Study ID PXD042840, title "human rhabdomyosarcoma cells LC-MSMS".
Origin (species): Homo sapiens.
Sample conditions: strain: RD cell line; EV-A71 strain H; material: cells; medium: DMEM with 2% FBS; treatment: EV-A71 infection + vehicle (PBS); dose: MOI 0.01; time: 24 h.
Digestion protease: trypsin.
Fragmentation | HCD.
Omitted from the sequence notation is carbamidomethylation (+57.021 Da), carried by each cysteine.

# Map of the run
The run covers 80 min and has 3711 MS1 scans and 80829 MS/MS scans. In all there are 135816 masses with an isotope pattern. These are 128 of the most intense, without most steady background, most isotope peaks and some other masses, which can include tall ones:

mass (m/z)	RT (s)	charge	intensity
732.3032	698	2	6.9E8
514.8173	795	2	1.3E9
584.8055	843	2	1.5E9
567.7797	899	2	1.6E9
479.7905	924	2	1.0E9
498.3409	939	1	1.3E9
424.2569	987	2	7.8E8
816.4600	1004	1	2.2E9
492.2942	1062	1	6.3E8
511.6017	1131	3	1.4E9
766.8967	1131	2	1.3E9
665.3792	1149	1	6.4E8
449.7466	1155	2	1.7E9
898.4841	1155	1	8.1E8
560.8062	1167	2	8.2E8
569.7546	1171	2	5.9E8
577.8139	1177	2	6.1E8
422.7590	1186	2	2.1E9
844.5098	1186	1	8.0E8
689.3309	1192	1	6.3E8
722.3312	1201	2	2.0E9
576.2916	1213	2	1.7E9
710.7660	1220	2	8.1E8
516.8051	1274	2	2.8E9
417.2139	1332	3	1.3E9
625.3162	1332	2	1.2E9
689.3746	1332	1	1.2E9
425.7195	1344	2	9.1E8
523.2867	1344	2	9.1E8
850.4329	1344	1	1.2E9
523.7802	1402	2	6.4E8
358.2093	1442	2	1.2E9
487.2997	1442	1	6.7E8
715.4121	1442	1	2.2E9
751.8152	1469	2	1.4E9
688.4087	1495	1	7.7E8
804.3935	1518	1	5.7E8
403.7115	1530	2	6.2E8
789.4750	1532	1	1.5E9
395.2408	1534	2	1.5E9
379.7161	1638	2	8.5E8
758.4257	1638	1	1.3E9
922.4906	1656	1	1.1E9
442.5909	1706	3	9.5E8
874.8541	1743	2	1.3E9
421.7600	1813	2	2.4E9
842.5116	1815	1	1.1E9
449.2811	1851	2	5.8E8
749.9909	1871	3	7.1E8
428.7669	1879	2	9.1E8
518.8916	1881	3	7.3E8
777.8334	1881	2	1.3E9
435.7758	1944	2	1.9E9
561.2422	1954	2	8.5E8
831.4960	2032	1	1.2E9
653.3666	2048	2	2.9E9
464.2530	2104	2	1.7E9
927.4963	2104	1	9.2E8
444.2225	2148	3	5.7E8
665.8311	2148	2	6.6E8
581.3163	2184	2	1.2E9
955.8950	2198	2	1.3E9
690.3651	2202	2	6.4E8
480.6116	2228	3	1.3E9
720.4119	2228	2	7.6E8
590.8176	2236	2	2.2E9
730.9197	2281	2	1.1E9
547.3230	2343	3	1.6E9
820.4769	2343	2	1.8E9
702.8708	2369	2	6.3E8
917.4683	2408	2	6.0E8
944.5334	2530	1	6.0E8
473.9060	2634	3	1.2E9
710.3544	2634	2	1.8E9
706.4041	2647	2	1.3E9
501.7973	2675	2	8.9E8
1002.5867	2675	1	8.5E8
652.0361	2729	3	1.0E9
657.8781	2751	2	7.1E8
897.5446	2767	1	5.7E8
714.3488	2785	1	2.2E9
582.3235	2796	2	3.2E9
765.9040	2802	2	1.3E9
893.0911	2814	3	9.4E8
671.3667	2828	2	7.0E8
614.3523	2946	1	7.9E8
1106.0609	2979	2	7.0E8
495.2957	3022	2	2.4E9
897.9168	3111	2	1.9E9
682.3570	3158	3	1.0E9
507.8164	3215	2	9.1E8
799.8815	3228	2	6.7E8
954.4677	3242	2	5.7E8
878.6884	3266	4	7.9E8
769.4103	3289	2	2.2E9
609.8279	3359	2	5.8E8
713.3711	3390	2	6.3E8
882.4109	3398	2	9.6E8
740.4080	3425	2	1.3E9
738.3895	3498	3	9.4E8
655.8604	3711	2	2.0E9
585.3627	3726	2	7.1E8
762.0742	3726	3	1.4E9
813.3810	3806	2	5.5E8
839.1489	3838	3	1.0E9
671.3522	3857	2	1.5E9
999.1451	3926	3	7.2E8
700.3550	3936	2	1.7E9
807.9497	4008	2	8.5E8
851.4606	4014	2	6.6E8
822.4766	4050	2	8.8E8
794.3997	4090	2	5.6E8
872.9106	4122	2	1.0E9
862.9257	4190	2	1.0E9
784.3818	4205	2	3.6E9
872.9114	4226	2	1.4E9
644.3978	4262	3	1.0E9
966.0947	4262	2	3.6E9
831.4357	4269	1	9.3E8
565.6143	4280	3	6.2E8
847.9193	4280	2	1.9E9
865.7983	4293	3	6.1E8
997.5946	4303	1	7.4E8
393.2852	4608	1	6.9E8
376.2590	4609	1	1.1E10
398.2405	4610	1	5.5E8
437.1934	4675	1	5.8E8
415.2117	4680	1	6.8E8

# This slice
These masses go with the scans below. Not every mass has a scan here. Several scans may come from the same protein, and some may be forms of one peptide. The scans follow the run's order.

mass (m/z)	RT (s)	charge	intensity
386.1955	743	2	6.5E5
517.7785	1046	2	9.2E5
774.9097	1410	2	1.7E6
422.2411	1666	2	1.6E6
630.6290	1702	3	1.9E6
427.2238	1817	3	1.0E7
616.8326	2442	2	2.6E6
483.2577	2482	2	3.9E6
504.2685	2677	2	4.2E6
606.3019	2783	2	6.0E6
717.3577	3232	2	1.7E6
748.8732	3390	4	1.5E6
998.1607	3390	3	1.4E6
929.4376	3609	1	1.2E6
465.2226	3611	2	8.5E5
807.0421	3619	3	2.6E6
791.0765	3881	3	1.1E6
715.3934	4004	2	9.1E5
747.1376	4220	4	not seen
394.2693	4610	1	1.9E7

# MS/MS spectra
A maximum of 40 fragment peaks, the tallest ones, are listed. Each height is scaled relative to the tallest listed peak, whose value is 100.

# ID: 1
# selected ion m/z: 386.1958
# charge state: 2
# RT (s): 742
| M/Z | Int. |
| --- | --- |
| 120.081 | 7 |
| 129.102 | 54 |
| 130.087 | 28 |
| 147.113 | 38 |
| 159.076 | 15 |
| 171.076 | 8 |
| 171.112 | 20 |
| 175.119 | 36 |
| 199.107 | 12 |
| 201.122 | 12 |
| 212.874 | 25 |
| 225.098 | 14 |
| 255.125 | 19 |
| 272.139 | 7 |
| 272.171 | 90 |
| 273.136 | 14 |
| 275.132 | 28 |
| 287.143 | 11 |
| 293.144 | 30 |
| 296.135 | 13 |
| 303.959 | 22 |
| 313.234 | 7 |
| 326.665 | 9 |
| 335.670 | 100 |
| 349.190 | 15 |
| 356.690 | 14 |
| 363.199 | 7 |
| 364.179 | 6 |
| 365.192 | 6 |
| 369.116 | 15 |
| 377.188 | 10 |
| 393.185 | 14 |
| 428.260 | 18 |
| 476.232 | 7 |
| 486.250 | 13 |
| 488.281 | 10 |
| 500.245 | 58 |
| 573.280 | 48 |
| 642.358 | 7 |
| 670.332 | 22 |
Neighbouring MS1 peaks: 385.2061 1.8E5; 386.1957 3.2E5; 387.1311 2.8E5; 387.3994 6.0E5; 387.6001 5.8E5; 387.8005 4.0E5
Rank 1: TPSHAMK [very strong]
From: U2 small nuclear ribonucleoprotein B'' (SNRPB2, P08579)
Fragment ions: y(1) = 147.113; y(3) = 349.190; y(4) = 486.250; y(5) = 573.280; y(5)^2 = 287.143; y(6) = 670.332; y(6)^2 = 335.670; b(2) = 199.107; y(1)-18 = 129.102; y(1)-17 = 130.087; y(6)-18^2 = 326.665; a(2) = 171.112; parent-18^2 = 377.188; internal SHA = 296.135; internal PSHA = 393.185

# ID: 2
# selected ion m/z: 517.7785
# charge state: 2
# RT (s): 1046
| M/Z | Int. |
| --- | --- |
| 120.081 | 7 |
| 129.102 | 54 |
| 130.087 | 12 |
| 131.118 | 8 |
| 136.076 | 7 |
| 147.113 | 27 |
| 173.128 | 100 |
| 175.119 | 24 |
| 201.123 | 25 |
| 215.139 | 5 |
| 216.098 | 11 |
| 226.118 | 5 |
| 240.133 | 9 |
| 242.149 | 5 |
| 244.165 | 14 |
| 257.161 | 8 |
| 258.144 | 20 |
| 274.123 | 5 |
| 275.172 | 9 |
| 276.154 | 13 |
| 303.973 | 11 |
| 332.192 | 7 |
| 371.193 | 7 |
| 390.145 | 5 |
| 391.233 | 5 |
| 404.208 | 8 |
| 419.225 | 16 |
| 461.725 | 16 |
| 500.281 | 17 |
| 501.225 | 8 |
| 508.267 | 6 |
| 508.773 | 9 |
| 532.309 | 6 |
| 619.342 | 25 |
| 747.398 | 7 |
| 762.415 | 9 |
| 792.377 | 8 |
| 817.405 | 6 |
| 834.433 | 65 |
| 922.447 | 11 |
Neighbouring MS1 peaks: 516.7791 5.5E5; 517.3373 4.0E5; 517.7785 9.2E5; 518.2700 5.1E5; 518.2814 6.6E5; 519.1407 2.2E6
Rank 1: SISQSISGQK [very strong]
From: Transcriptional repressor p66-beta (GATAD2B, Q8WXI9)
Fragment ions: y(1) = 147.113; y(2) = 275.172; y(3) = 332.192; y(4) = 419.225; y(5) = 532.309; y(6) = 619.342; y(7) = 747.398; y(8) = 834.433; b(2) = 201.123; y(1)-18 = 129.102; y(1)-17 = 130.087; y(2)-18 = 257.161; y(2)-17 = 258.144; y(8)-17 = 817.405; a(2) = 173.128; parent-18^2 = 508.773; internal SQ = 216.098

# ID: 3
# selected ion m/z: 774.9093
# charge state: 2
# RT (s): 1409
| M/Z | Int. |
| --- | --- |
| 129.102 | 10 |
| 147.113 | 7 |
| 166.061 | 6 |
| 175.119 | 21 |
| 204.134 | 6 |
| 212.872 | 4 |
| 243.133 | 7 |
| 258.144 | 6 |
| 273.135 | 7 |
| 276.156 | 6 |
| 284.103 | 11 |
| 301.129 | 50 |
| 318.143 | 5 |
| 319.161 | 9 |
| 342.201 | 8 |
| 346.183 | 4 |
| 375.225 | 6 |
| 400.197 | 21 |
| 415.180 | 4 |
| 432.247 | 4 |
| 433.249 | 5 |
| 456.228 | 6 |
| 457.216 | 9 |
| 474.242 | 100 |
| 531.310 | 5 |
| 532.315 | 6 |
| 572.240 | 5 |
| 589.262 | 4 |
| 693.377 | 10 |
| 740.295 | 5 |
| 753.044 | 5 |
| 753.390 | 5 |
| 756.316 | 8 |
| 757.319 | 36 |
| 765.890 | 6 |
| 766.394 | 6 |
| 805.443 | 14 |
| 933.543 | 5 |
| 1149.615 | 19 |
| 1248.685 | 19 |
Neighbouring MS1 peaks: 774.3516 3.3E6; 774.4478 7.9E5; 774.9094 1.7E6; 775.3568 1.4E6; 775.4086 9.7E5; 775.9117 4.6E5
Rank 1: YHVSEKPYGIVEK [very strong]
From: NADH dehydrogenase [ubiquinone] 1 beta subcomplex subunit 6 (NDUFB6, O95139)
Fragment ions: y(1) = 147.113; y(2) = 276.156; y(3) = 375.225; y(7) = 805.443; y(8) = 933.543; y(10) = 1149.615; y(11) = 1248.685; y(12)^2 = 693.377; b(2) = 301.129; b(3) = 400.197; y(1)-18 = 129.102; y(2)-18 = 258.144; y(6)-17^2 = 346.183; a(2) = 273.135; parent-17^2 = 766.394; internal PYG = 318.143; internal IVE = 342.201

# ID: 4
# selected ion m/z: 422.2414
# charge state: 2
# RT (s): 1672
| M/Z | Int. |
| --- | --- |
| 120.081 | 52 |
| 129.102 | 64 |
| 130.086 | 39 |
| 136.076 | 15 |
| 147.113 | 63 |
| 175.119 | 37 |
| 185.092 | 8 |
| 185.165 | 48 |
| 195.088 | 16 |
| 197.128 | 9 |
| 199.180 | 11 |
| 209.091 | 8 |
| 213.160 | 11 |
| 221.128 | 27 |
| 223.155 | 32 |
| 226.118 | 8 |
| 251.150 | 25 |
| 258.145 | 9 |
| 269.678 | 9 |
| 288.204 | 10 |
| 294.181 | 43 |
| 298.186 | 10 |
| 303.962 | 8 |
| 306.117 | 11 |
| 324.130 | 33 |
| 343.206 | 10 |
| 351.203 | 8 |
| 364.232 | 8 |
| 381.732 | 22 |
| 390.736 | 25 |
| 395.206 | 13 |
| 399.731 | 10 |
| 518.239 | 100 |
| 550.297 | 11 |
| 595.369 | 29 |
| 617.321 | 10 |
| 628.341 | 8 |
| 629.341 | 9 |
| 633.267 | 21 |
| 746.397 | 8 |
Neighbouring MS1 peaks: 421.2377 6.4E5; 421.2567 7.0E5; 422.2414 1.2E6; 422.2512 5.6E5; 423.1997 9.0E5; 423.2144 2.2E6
Rank 1: HLGFELK [very weak]
From: Isoform 3 of Pro-neuregulin-2, membrane-bound isoform (NRG2, O14511-3), if the peptide is right
Fragment ions: y(1) = 147.113; b(2) = 251.150; y(1)-18 = 129.102; y(1)-17 = 130.086; a(2) = 223.155; F immonium = 120.081

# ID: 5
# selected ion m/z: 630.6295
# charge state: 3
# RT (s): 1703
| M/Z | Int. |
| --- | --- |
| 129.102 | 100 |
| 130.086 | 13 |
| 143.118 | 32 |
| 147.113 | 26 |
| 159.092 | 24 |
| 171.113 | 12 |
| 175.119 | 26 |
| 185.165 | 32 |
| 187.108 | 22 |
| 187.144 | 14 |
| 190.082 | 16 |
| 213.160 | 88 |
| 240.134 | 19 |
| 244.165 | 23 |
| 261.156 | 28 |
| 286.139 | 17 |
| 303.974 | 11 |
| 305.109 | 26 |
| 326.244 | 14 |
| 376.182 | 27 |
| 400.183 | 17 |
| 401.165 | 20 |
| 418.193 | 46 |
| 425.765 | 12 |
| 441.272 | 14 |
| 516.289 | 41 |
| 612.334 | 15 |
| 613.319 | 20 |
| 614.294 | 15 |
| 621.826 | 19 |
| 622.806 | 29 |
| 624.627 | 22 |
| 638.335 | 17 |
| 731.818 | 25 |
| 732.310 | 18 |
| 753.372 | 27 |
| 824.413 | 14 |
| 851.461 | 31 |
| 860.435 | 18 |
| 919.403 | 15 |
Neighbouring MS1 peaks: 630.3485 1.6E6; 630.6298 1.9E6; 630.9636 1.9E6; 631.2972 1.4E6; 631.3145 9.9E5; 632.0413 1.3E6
Rank 1: EGIKPMWEDDANKN(deam)GGK [strong]
From: Eukaryotic translation initiation factor 4E type 2 (EIF4E2, O60573)
Fragment ions: y(1) = 147.113; y(3) = 261.156; y(4) = 376.182; y(9) = 919.403; y(13)^2 = 731.818; y(1)-18 = 129.102; y(1)-17 = 130.086; y(2)-17 = 187.108; b(6)-18 = 638.335; b(7)-18 = 824.413; parent-18^3 = 624.627; W immonium = 159.092

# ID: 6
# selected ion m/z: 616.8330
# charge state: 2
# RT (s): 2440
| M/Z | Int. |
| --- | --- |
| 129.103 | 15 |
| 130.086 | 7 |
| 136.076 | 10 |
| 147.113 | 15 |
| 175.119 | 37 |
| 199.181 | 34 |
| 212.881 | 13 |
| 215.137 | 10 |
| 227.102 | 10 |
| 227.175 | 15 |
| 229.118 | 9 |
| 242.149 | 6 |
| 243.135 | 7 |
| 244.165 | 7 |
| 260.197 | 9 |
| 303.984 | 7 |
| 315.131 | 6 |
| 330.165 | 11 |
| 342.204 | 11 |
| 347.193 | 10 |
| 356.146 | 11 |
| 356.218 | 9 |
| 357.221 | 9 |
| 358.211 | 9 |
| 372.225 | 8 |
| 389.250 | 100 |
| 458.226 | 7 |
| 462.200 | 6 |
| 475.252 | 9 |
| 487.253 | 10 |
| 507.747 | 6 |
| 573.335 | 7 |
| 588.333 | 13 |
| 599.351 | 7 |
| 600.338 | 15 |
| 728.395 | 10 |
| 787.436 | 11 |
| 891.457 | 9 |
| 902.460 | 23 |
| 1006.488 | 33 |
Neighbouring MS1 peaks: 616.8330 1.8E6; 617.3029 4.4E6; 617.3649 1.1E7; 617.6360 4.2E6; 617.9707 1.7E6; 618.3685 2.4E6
Rank 1: LLDYLQENPK [very strong]
From: B-cell lymphoma/leukemia 10 (BCL10, O95999)
Fragment ions: y(1) = 147.113; y(2) = 244.165; y(3) = 358.211; y(4) = 487.253; y(6) = 728.395; y(7) = 891.457; y(8) = 1006.488; b(2) = 227.175; b(3) = 342.204; y(1)-18 = 129.103; y(1)-17 = 130.086; b(5)-18 = 600.338; a(2) = 199.181; Y immonium = 136.076

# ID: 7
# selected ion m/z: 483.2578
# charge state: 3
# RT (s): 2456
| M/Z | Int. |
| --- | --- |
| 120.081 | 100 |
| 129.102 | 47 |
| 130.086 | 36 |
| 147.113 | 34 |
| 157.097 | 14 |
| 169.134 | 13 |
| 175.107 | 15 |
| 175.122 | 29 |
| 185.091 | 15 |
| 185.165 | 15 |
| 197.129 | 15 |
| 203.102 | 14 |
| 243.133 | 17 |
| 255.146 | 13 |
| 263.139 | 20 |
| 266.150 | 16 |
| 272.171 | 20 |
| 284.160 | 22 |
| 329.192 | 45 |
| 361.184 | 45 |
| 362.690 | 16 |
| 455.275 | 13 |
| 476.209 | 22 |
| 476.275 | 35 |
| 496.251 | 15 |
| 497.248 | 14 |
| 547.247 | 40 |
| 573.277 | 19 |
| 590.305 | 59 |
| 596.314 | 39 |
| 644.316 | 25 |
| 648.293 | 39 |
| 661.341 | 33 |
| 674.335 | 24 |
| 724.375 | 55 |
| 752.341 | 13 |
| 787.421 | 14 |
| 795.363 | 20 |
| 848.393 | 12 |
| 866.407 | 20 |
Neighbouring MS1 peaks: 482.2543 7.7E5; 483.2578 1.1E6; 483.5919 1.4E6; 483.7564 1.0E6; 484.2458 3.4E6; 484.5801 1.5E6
Rank 1: SKLESELANFGPR [very strong]
From: Structural maintenance of chromosomes protein 1A (SMC1A, Q14683)
Fragment ions: y(1) = 175.122; y(2) = 272.171; y(3) = 329.192; y(5) = 590.305; y(6) = 661.341; b(6) = 674.335; b(7) = 787.421; y(2)-17 = 255.146; y(5)-17 = 573.277; y(6)-17 = 644.316; F immonium = 120.081

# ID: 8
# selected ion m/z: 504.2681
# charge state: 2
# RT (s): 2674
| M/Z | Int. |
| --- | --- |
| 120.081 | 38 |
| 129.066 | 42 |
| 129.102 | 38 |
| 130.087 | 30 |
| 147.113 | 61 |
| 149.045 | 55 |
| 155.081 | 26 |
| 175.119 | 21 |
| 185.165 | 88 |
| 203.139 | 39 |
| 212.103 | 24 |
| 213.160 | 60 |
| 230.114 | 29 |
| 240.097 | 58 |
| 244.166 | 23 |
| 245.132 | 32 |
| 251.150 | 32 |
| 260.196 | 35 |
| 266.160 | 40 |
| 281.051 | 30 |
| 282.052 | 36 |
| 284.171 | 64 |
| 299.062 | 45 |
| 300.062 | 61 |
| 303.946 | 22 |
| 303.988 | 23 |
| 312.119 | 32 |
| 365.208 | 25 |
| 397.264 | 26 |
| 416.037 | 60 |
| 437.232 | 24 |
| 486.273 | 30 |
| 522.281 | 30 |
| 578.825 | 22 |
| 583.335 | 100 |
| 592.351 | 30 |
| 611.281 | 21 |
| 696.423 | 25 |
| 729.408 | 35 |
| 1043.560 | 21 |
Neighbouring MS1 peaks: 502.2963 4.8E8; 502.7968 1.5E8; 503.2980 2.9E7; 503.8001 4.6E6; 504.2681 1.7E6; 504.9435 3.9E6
Rank 1: (pyro)-QAEIWLHK [strong]
From: Elongation factor Ts, mitochondrial (TSFM, P43897)
Fragment ions: y(1) = 147.113; y(2) = 284.171; y(4) = 583.335; y(5) = 696.423; b(3) = 312.119; b(5) = 611.281; y(1)-18 = 129.102; y(1)-17 = 130.087; y(2)-18 = 266.160; a(2) = 155.081; internal WLH = 437.232

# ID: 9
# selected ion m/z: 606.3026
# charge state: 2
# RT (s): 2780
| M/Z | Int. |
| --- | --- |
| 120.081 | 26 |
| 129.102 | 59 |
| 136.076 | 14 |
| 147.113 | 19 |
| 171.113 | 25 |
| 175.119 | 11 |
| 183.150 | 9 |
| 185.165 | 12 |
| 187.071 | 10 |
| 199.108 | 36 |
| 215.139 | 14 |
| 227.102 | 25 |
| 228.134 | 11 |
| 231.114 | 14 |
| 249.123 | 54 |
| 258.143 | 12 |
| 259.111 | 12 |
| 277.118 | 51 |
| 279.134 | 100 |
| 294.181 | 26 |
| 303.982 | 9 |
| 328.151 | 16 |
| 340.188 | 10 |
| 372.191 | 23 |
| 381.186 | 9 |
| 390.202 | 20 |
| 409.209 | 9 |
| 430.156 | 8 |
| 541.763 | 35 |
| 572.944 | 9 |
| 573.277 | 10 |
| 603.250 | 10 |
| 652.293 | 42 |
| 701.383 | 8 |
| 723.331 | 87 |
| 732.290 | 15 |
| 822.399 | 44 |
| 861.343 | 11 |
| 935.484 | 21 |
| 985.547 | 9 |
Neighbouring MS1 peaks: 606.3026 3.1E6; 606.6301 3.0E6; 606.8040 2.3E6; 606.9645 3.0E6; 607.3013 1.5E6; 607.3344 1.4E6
Rank 1: EFLVAGGEDFK [very strong]
From: Serine-threonine kinase receptor-associated protein (STRAP, Q9Y3F4)
Fragment ions: y(1) = 147.113; y(2) = 294.181; y(3) = 409.209; y(6) = 652.293; y(7) = 723.331; y(8) = 822.399; y(9) = 935.484; b(2) = 277.118; b(3) = 390.202; y(1)-18 = 129.102; b(2)-18 = 259.111; b(3)-18 = 372.191; a(2) = 249.123; internal VA = 171.113; internal GE = 187.071; internal VAG = 228.134; F immonium = 120.081

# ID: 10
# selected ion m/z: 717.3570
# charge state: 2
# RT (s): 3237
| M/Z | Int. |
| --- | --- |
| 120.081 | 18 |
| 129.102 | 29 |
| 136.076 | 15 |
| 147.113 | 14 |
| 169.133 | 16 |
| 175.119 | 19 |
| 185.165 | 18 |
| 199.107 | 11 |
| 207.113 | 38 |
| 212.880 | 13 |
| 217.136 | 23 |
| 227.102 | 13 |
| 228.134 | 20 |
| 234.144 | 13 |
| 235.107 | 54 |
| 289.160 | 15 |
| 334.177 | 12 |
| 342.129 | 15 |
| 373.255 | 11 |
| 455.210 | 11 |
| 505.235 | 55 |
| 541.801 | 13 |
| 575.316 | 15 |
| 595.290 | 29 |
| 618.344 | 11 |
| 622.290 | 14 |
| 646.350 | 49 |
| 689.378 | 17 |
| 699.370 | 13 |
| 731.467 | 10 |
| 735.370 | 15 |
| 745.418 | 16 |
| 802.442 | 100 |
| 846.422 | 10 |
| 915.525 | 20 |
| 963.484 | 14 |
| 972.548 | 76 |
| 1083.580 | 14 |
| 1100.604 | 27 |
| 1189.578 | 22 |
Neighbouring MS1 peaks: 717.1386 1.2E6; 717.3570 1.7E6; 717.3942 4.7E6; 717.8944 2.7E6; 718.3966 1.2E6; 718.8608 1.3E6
Rank 1: IMPEDIIIN(deam)CSK [strong]
From: DNA topoisomerase 1 (TOP1, P11387)
Fragment ions: y(1) = 147.113; y(2) = 234.144; y(5) = 622.290; y(6) = 735.370; y(8) = 963.484; y(10) = 1189.578; y(10)^2 = 595.290; y(1)-18 = 129.102; a(2) = 217.136

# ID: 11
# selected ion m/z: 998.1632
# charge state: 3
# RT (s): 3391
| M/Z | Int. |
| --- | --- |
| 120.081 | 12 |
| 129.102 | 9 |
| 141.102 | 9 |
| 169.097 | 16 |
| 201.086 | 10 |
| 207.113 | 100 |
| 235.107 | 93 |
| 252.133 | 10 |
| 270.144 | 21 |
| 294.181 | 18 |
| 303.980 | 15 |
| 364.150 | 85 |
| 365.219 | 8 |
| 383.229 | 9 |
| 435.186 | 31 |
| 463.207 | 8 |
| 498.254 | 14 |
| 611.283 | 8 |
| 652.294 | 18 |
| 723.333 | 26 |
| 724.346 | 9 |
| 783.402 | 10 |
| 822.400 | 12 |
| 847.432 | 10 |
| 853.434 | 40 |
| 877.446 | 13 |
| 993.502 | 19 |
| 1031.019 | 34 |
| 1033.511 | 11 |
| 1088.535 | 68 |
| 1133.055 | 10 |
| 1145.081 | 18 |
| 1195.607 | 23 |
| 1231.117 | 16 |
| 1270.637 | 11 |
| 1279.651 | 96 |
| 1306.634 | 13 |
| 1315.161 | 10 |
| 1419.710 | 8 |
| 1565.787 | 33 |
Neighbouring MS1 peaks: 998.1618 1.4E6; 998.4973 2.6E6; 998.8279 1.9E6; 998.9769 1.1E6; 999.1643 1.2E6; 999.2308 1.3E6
Against scan 9, the neutral mass is about 1780.88 Da heavier. Recurring here: that scan's y(2), y(6), y(7) and y(8).
Rank 1: SFEAPATIN(deam)SASLHPEKEFLVAGGEDFK [strong]
From: Serine-threonine kinase receptor-associated protein (STRAP, Q9Y3F4)
Fragment ions: y(2) = 294.181; y(6) = 652.294; y(7) = 723.333; y(8) = 822.400; y(14) = 1565.787; y(14)^2 = 783.402; y(19)^2 = 1031.019; y(20)^2 = 1088.535; y(21)^2 = 1145.081; y(22)^2 = 1195.607; y(23)^2 = 1231.117; y(24)^2 = 1279.651; y(25)^2 = 1315.161; b(2) = 235.107; b(3) = 364.150; b(4) = 435.186; y(1)-18 = 129.102; y(24)-18^2 = 1270.637; y(25)-17^2 = 1306.634; a(2) = 207.113; internal AP-28 = 141.102; internal AP = 169.097; internal EA = 201.086; internal PAT-18 = 252.133; internal PAT = 270.144; internal PATI = 383.229; internal PATIN(deam) = 498.254; F immonium = 120.081

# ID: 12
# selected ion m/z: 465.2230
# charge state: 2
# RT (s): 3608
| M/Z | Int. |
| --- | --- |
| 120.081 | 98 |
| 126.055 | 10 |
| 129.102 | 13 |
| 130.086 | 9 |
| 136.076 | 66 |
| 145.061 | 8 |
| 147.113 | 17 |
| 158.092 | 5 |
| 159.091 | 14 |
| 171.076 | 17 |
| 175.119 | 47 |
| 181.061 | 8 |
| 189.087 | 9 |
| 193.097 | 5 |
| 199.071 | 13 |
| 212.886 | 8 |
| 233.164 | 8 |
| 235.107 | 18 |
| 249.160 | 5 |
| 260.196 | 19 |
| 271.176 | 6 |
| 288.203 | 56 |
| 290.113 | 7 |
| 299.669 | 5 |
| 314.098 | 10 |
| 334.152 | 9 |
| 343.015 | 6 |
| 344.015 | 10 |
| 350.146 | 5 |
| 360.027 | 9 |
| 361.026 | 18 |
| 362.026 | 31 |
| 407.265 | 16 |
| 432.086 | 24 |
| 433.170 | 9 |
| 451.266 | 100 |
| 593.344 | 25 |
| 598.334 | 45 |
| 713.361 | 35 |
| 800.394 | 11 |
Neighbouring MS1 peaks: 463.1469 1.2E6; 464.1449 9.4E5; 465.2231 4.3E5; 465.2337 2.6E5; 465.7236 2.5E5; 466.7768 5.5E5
Rank 1: ESDFYLR [very strong]
From: Protein mago nashi homolog (MAGOH, P61326)
Fragment ions: y(1) = 175.119; y(2) = 288.203; y(3) = 451.266; y(4) = 598.334; y(4)^2 = 299.669; y(5) = 713.361; y(6) = 800.394; y(1)-17 = 158.092; y(2)-17 = 271.176; b(2)-18 = 199.071; b(3)-18 = 314.098; a(2) = 189.087; F immonium = 120.081; Y immonium = 136.076

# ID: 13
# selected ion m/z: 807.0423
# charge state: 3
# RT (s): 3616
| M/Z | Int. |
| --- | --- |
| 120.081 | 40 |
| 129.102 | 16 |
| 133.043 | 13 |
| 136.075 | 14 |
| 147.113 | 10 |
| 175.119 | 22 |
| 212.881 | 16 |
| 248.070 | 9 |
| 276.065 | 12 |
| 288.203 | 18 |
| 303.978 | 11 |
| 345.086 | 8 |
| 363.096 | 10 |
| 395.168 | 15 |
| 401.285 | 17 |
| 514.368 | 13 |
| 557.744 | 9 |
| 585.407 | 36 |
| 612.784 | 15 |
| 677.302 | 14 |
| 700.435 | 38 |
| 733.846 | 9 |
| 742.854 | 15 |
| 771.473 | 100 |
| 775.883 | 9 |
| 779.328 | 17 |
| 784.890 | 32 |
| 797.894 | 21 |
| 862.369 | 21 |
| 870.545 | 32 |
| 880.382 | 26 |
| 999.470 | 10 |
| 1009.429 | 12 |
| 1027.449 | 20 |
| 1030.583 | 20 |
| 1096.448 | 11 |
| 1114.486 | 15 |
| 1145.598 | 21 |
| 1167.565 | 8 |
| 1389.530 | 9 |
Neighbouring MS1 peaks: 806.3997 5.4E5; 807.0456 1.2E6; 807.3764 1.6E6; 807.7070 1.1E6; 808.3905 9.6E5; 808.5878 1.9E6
Rank 1: DAAHPSEATFSCDCVADALILR [very strong]
From: Non-homologous end-joining factor 1 (NHEJ1, Q9H9Q4)
Fragment ions: y(1) = 175.119; y(2) = 288.203; y(3) = 401.285; y(4) = 514.368; y(5) = 585.407; y(6) = 700.435; y(7) = 771.473; y(8) = 870.545; y(9) = 1030.583; y(10) = 1145.598; b(4) = 395.168; b(8) = 779.328; b(9) = 880.382; b(10) = 1027.449; b(11) = 1114.486; b(11)^2 = 557.744; b(13) = 1389.530; b(9)-18 = 862.369; b(10)-18 = 1009.429; internal SC = 248.070; internal CD = 276.065; internal SCD-18 = 345.086; internal SCD = 363.096; F immonium = 120.081; C(cam) immonium = 133.043

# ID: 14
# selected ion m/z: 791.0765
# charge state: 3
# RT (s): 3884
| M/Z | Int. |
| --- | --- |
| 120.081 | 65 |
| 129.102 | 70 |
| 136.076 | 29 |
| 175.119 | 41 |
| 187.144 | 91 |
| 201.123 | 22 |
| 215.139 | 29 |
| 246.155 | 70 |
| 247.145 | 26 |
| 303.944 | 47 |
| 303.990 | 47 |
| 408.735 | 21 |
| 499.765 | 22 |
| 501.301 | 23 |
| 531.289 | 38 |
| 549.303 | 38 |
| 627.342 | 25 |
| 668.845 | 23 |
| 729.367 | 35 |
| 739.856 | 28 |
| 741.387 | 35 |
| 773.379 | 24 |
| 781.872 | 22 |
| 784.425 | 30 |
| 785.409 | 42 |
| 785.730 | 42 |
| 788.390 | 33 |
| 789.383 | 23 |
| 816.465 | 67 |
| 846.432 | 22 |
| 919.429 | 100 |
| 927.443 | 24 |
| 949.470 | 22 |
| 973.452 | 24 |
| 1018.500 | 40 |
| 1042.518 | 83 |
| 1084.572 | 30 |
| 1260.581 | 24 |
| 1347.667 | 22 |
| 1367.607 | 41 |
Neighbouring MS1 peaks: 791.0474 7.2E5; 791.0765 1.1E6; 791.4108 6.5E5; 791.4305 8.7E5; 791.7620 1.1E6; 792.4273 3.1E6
Rank 1: RIDEINKELNQVMEQLGDAR [very strong]
From: Structural maintenance of chromosomes protein 1A (SMC1A, Q14683)
Fragment ions: y(1) = 175.119; y(2) = 246.155; y(5) = 531.289; y(7) = 788.390; y(8) = 919.429; y(9) = 1018.500; y(11) = 1260.581; b(5) = 627.342; b(6) = 741.387; b(8)^2 = 499.765; y(18)-18^2 = 1042.518; b(11)-17^2 = 668.845

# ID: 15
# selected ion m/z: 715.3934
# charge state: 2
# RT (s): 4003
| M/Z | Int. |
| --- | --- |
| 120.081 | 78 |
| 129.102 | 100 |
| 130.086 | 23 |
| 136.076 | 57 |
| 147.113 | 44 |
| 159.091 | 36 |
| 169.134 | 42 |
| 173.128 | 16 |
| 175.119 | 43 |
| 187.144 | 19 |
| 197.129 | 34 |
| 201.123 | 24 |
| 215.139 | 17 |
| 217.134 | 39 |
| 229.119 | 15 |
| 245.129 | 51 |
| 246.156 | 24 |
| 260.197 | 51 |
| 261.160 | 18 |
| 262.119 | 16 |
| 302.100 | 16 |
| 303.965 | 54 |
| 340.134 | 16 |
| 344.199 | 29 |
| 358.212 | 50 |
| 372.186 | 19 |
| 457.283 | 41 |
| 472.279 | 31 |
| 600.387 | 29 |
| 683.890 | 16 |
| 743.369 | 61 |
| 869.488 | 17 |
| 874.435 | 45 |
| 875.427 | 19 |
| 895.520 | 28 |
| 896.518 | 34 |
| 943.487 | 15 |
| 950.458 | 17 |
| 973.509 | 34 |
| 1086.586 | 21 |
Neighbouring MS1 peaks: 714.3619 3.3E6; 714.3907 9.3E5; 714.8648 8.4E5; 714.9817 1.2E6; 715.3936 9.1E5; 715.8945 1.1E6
Rank 1: VPFLVLECPN(deam)LK [very strong]
From: Oligosaccharyltransferase complex subunit OSTC (OSTC, Q9NRP0)
Fragment ions: y(1) = 147.113; y(2) = 260.197; y(4) = 472.279; y(7) = 874.435; y(8) = 973.509; y(9) = 1086.586; b(2) = 197.129; b(3) = 344.199; b(4) = 457.283; y(1)-18 = 129.102; y(1)-17 = 130.086; a(2) = 169.134; internal PFL = 358.212; F immonium = 120.081

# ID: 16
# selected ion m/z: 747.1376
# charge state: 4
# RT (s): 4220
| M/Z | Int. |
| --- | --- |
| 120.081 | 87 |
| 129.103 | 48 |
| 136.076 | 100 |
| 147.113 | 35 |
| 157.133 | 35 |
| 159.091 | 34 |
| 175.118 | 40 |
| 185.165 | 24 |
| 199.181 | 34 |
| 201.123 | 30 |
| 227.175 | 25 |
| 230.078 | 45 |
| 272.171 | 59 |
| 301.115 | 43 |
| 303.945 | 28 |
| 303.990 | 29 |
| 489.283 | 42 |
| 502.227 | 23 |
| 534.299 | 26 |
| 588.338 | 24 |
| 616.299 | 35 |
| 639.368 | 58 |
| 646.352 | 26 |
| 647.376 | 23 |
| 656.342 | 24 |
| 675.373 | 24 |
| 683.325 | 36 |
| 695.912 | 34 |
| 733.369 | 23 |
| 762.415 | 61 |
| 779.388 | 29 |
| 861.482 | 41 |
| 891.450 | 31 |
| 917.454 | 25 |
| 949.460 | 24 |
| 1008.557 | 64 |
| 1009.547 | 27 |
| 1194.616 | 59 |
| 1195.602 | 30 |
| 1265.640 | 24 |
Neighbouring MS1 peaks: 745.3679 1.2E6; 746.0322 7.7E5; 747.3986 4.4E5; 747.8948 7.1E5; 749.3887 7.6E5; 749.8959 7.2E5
Rank 1: QGYALLVSDLQQVWHEQVDTSVVSQR [weak]
From: Non-homologous end-joining factor 1 (NHEJ1, Q9H9Q4), if the peptide is right
Fragment ions: y(1) = 175.118; y(4) = 489.283; y(5) = 588.338; y(6) = 675.373; y(8) = 891.450; b(6) = 646.352; Y immonium = 136.076; W immonium = 159.091

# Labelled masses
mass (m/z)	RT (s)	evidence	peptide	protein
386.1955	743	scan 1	TPSHAMK	SNRPB2
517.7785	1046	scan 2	SISQSISGQK	GATAD2B
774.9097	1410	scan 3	YHVSEKPYGIVEK	NDUFB6
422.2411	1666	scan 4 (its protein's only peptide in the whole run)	HLGFELK (only a guess)	NRG2, if the peptide is right (rests on one peptide)
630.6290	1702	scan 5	EGIKPMWEDDANKN(deam)GGK	EIF4E2
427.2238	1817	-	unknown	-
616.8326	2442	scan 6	LLDYLQENPK	BCL10
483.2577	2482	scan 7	SKLESELANFGPR	SMC1A
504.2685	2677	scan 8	(pyro)-QAEIWLHK	TSFM
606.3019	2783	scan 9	EFLVAGGEDFK	STRAP
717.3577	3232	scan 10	IMPEDIIIN(deam)CSK	TOP1
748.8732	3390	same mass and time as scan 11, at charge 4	SFEAPATIN(deam)SASLHPEKEFLVAGGEDFK	STRAP
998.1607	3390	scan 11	SFEAPATIN(deam)SASLHPEKEFLVAGGEDFK	STRAP
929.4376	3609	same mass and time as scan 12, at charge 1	ESDFYLR	MAGOH
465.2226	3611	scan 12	ESDFYLR	MAGOH
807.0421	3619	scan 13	DAAHPSEATFSCDCVADALILR	NHEJ1
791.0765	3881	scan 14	RIDEINKELNQVMEQLGDAR	SMC1A
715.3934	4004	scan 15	VPFLVLECPN(deam)LK	OSTC
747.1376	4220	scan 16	QGYALLVSDLQQVWHEQVDTSVVSQR (uncertain)	NHEJ1, if the peptide is right
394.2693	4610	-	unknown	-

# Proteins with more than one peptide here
- Scans 7 and 14: 2 peptides of Structural maintenance of chromosomes protein 1A (SMC1A, Q14683). These scans cover residues 469-488 and 735-747 of its 1233 residues.
- Scans 9 and 11: 2 peptides of Serine-threonine kinase receptor-associated protein (STRAP, Q9Y3F4). These scans cover residues 219-246 of its 350 residues.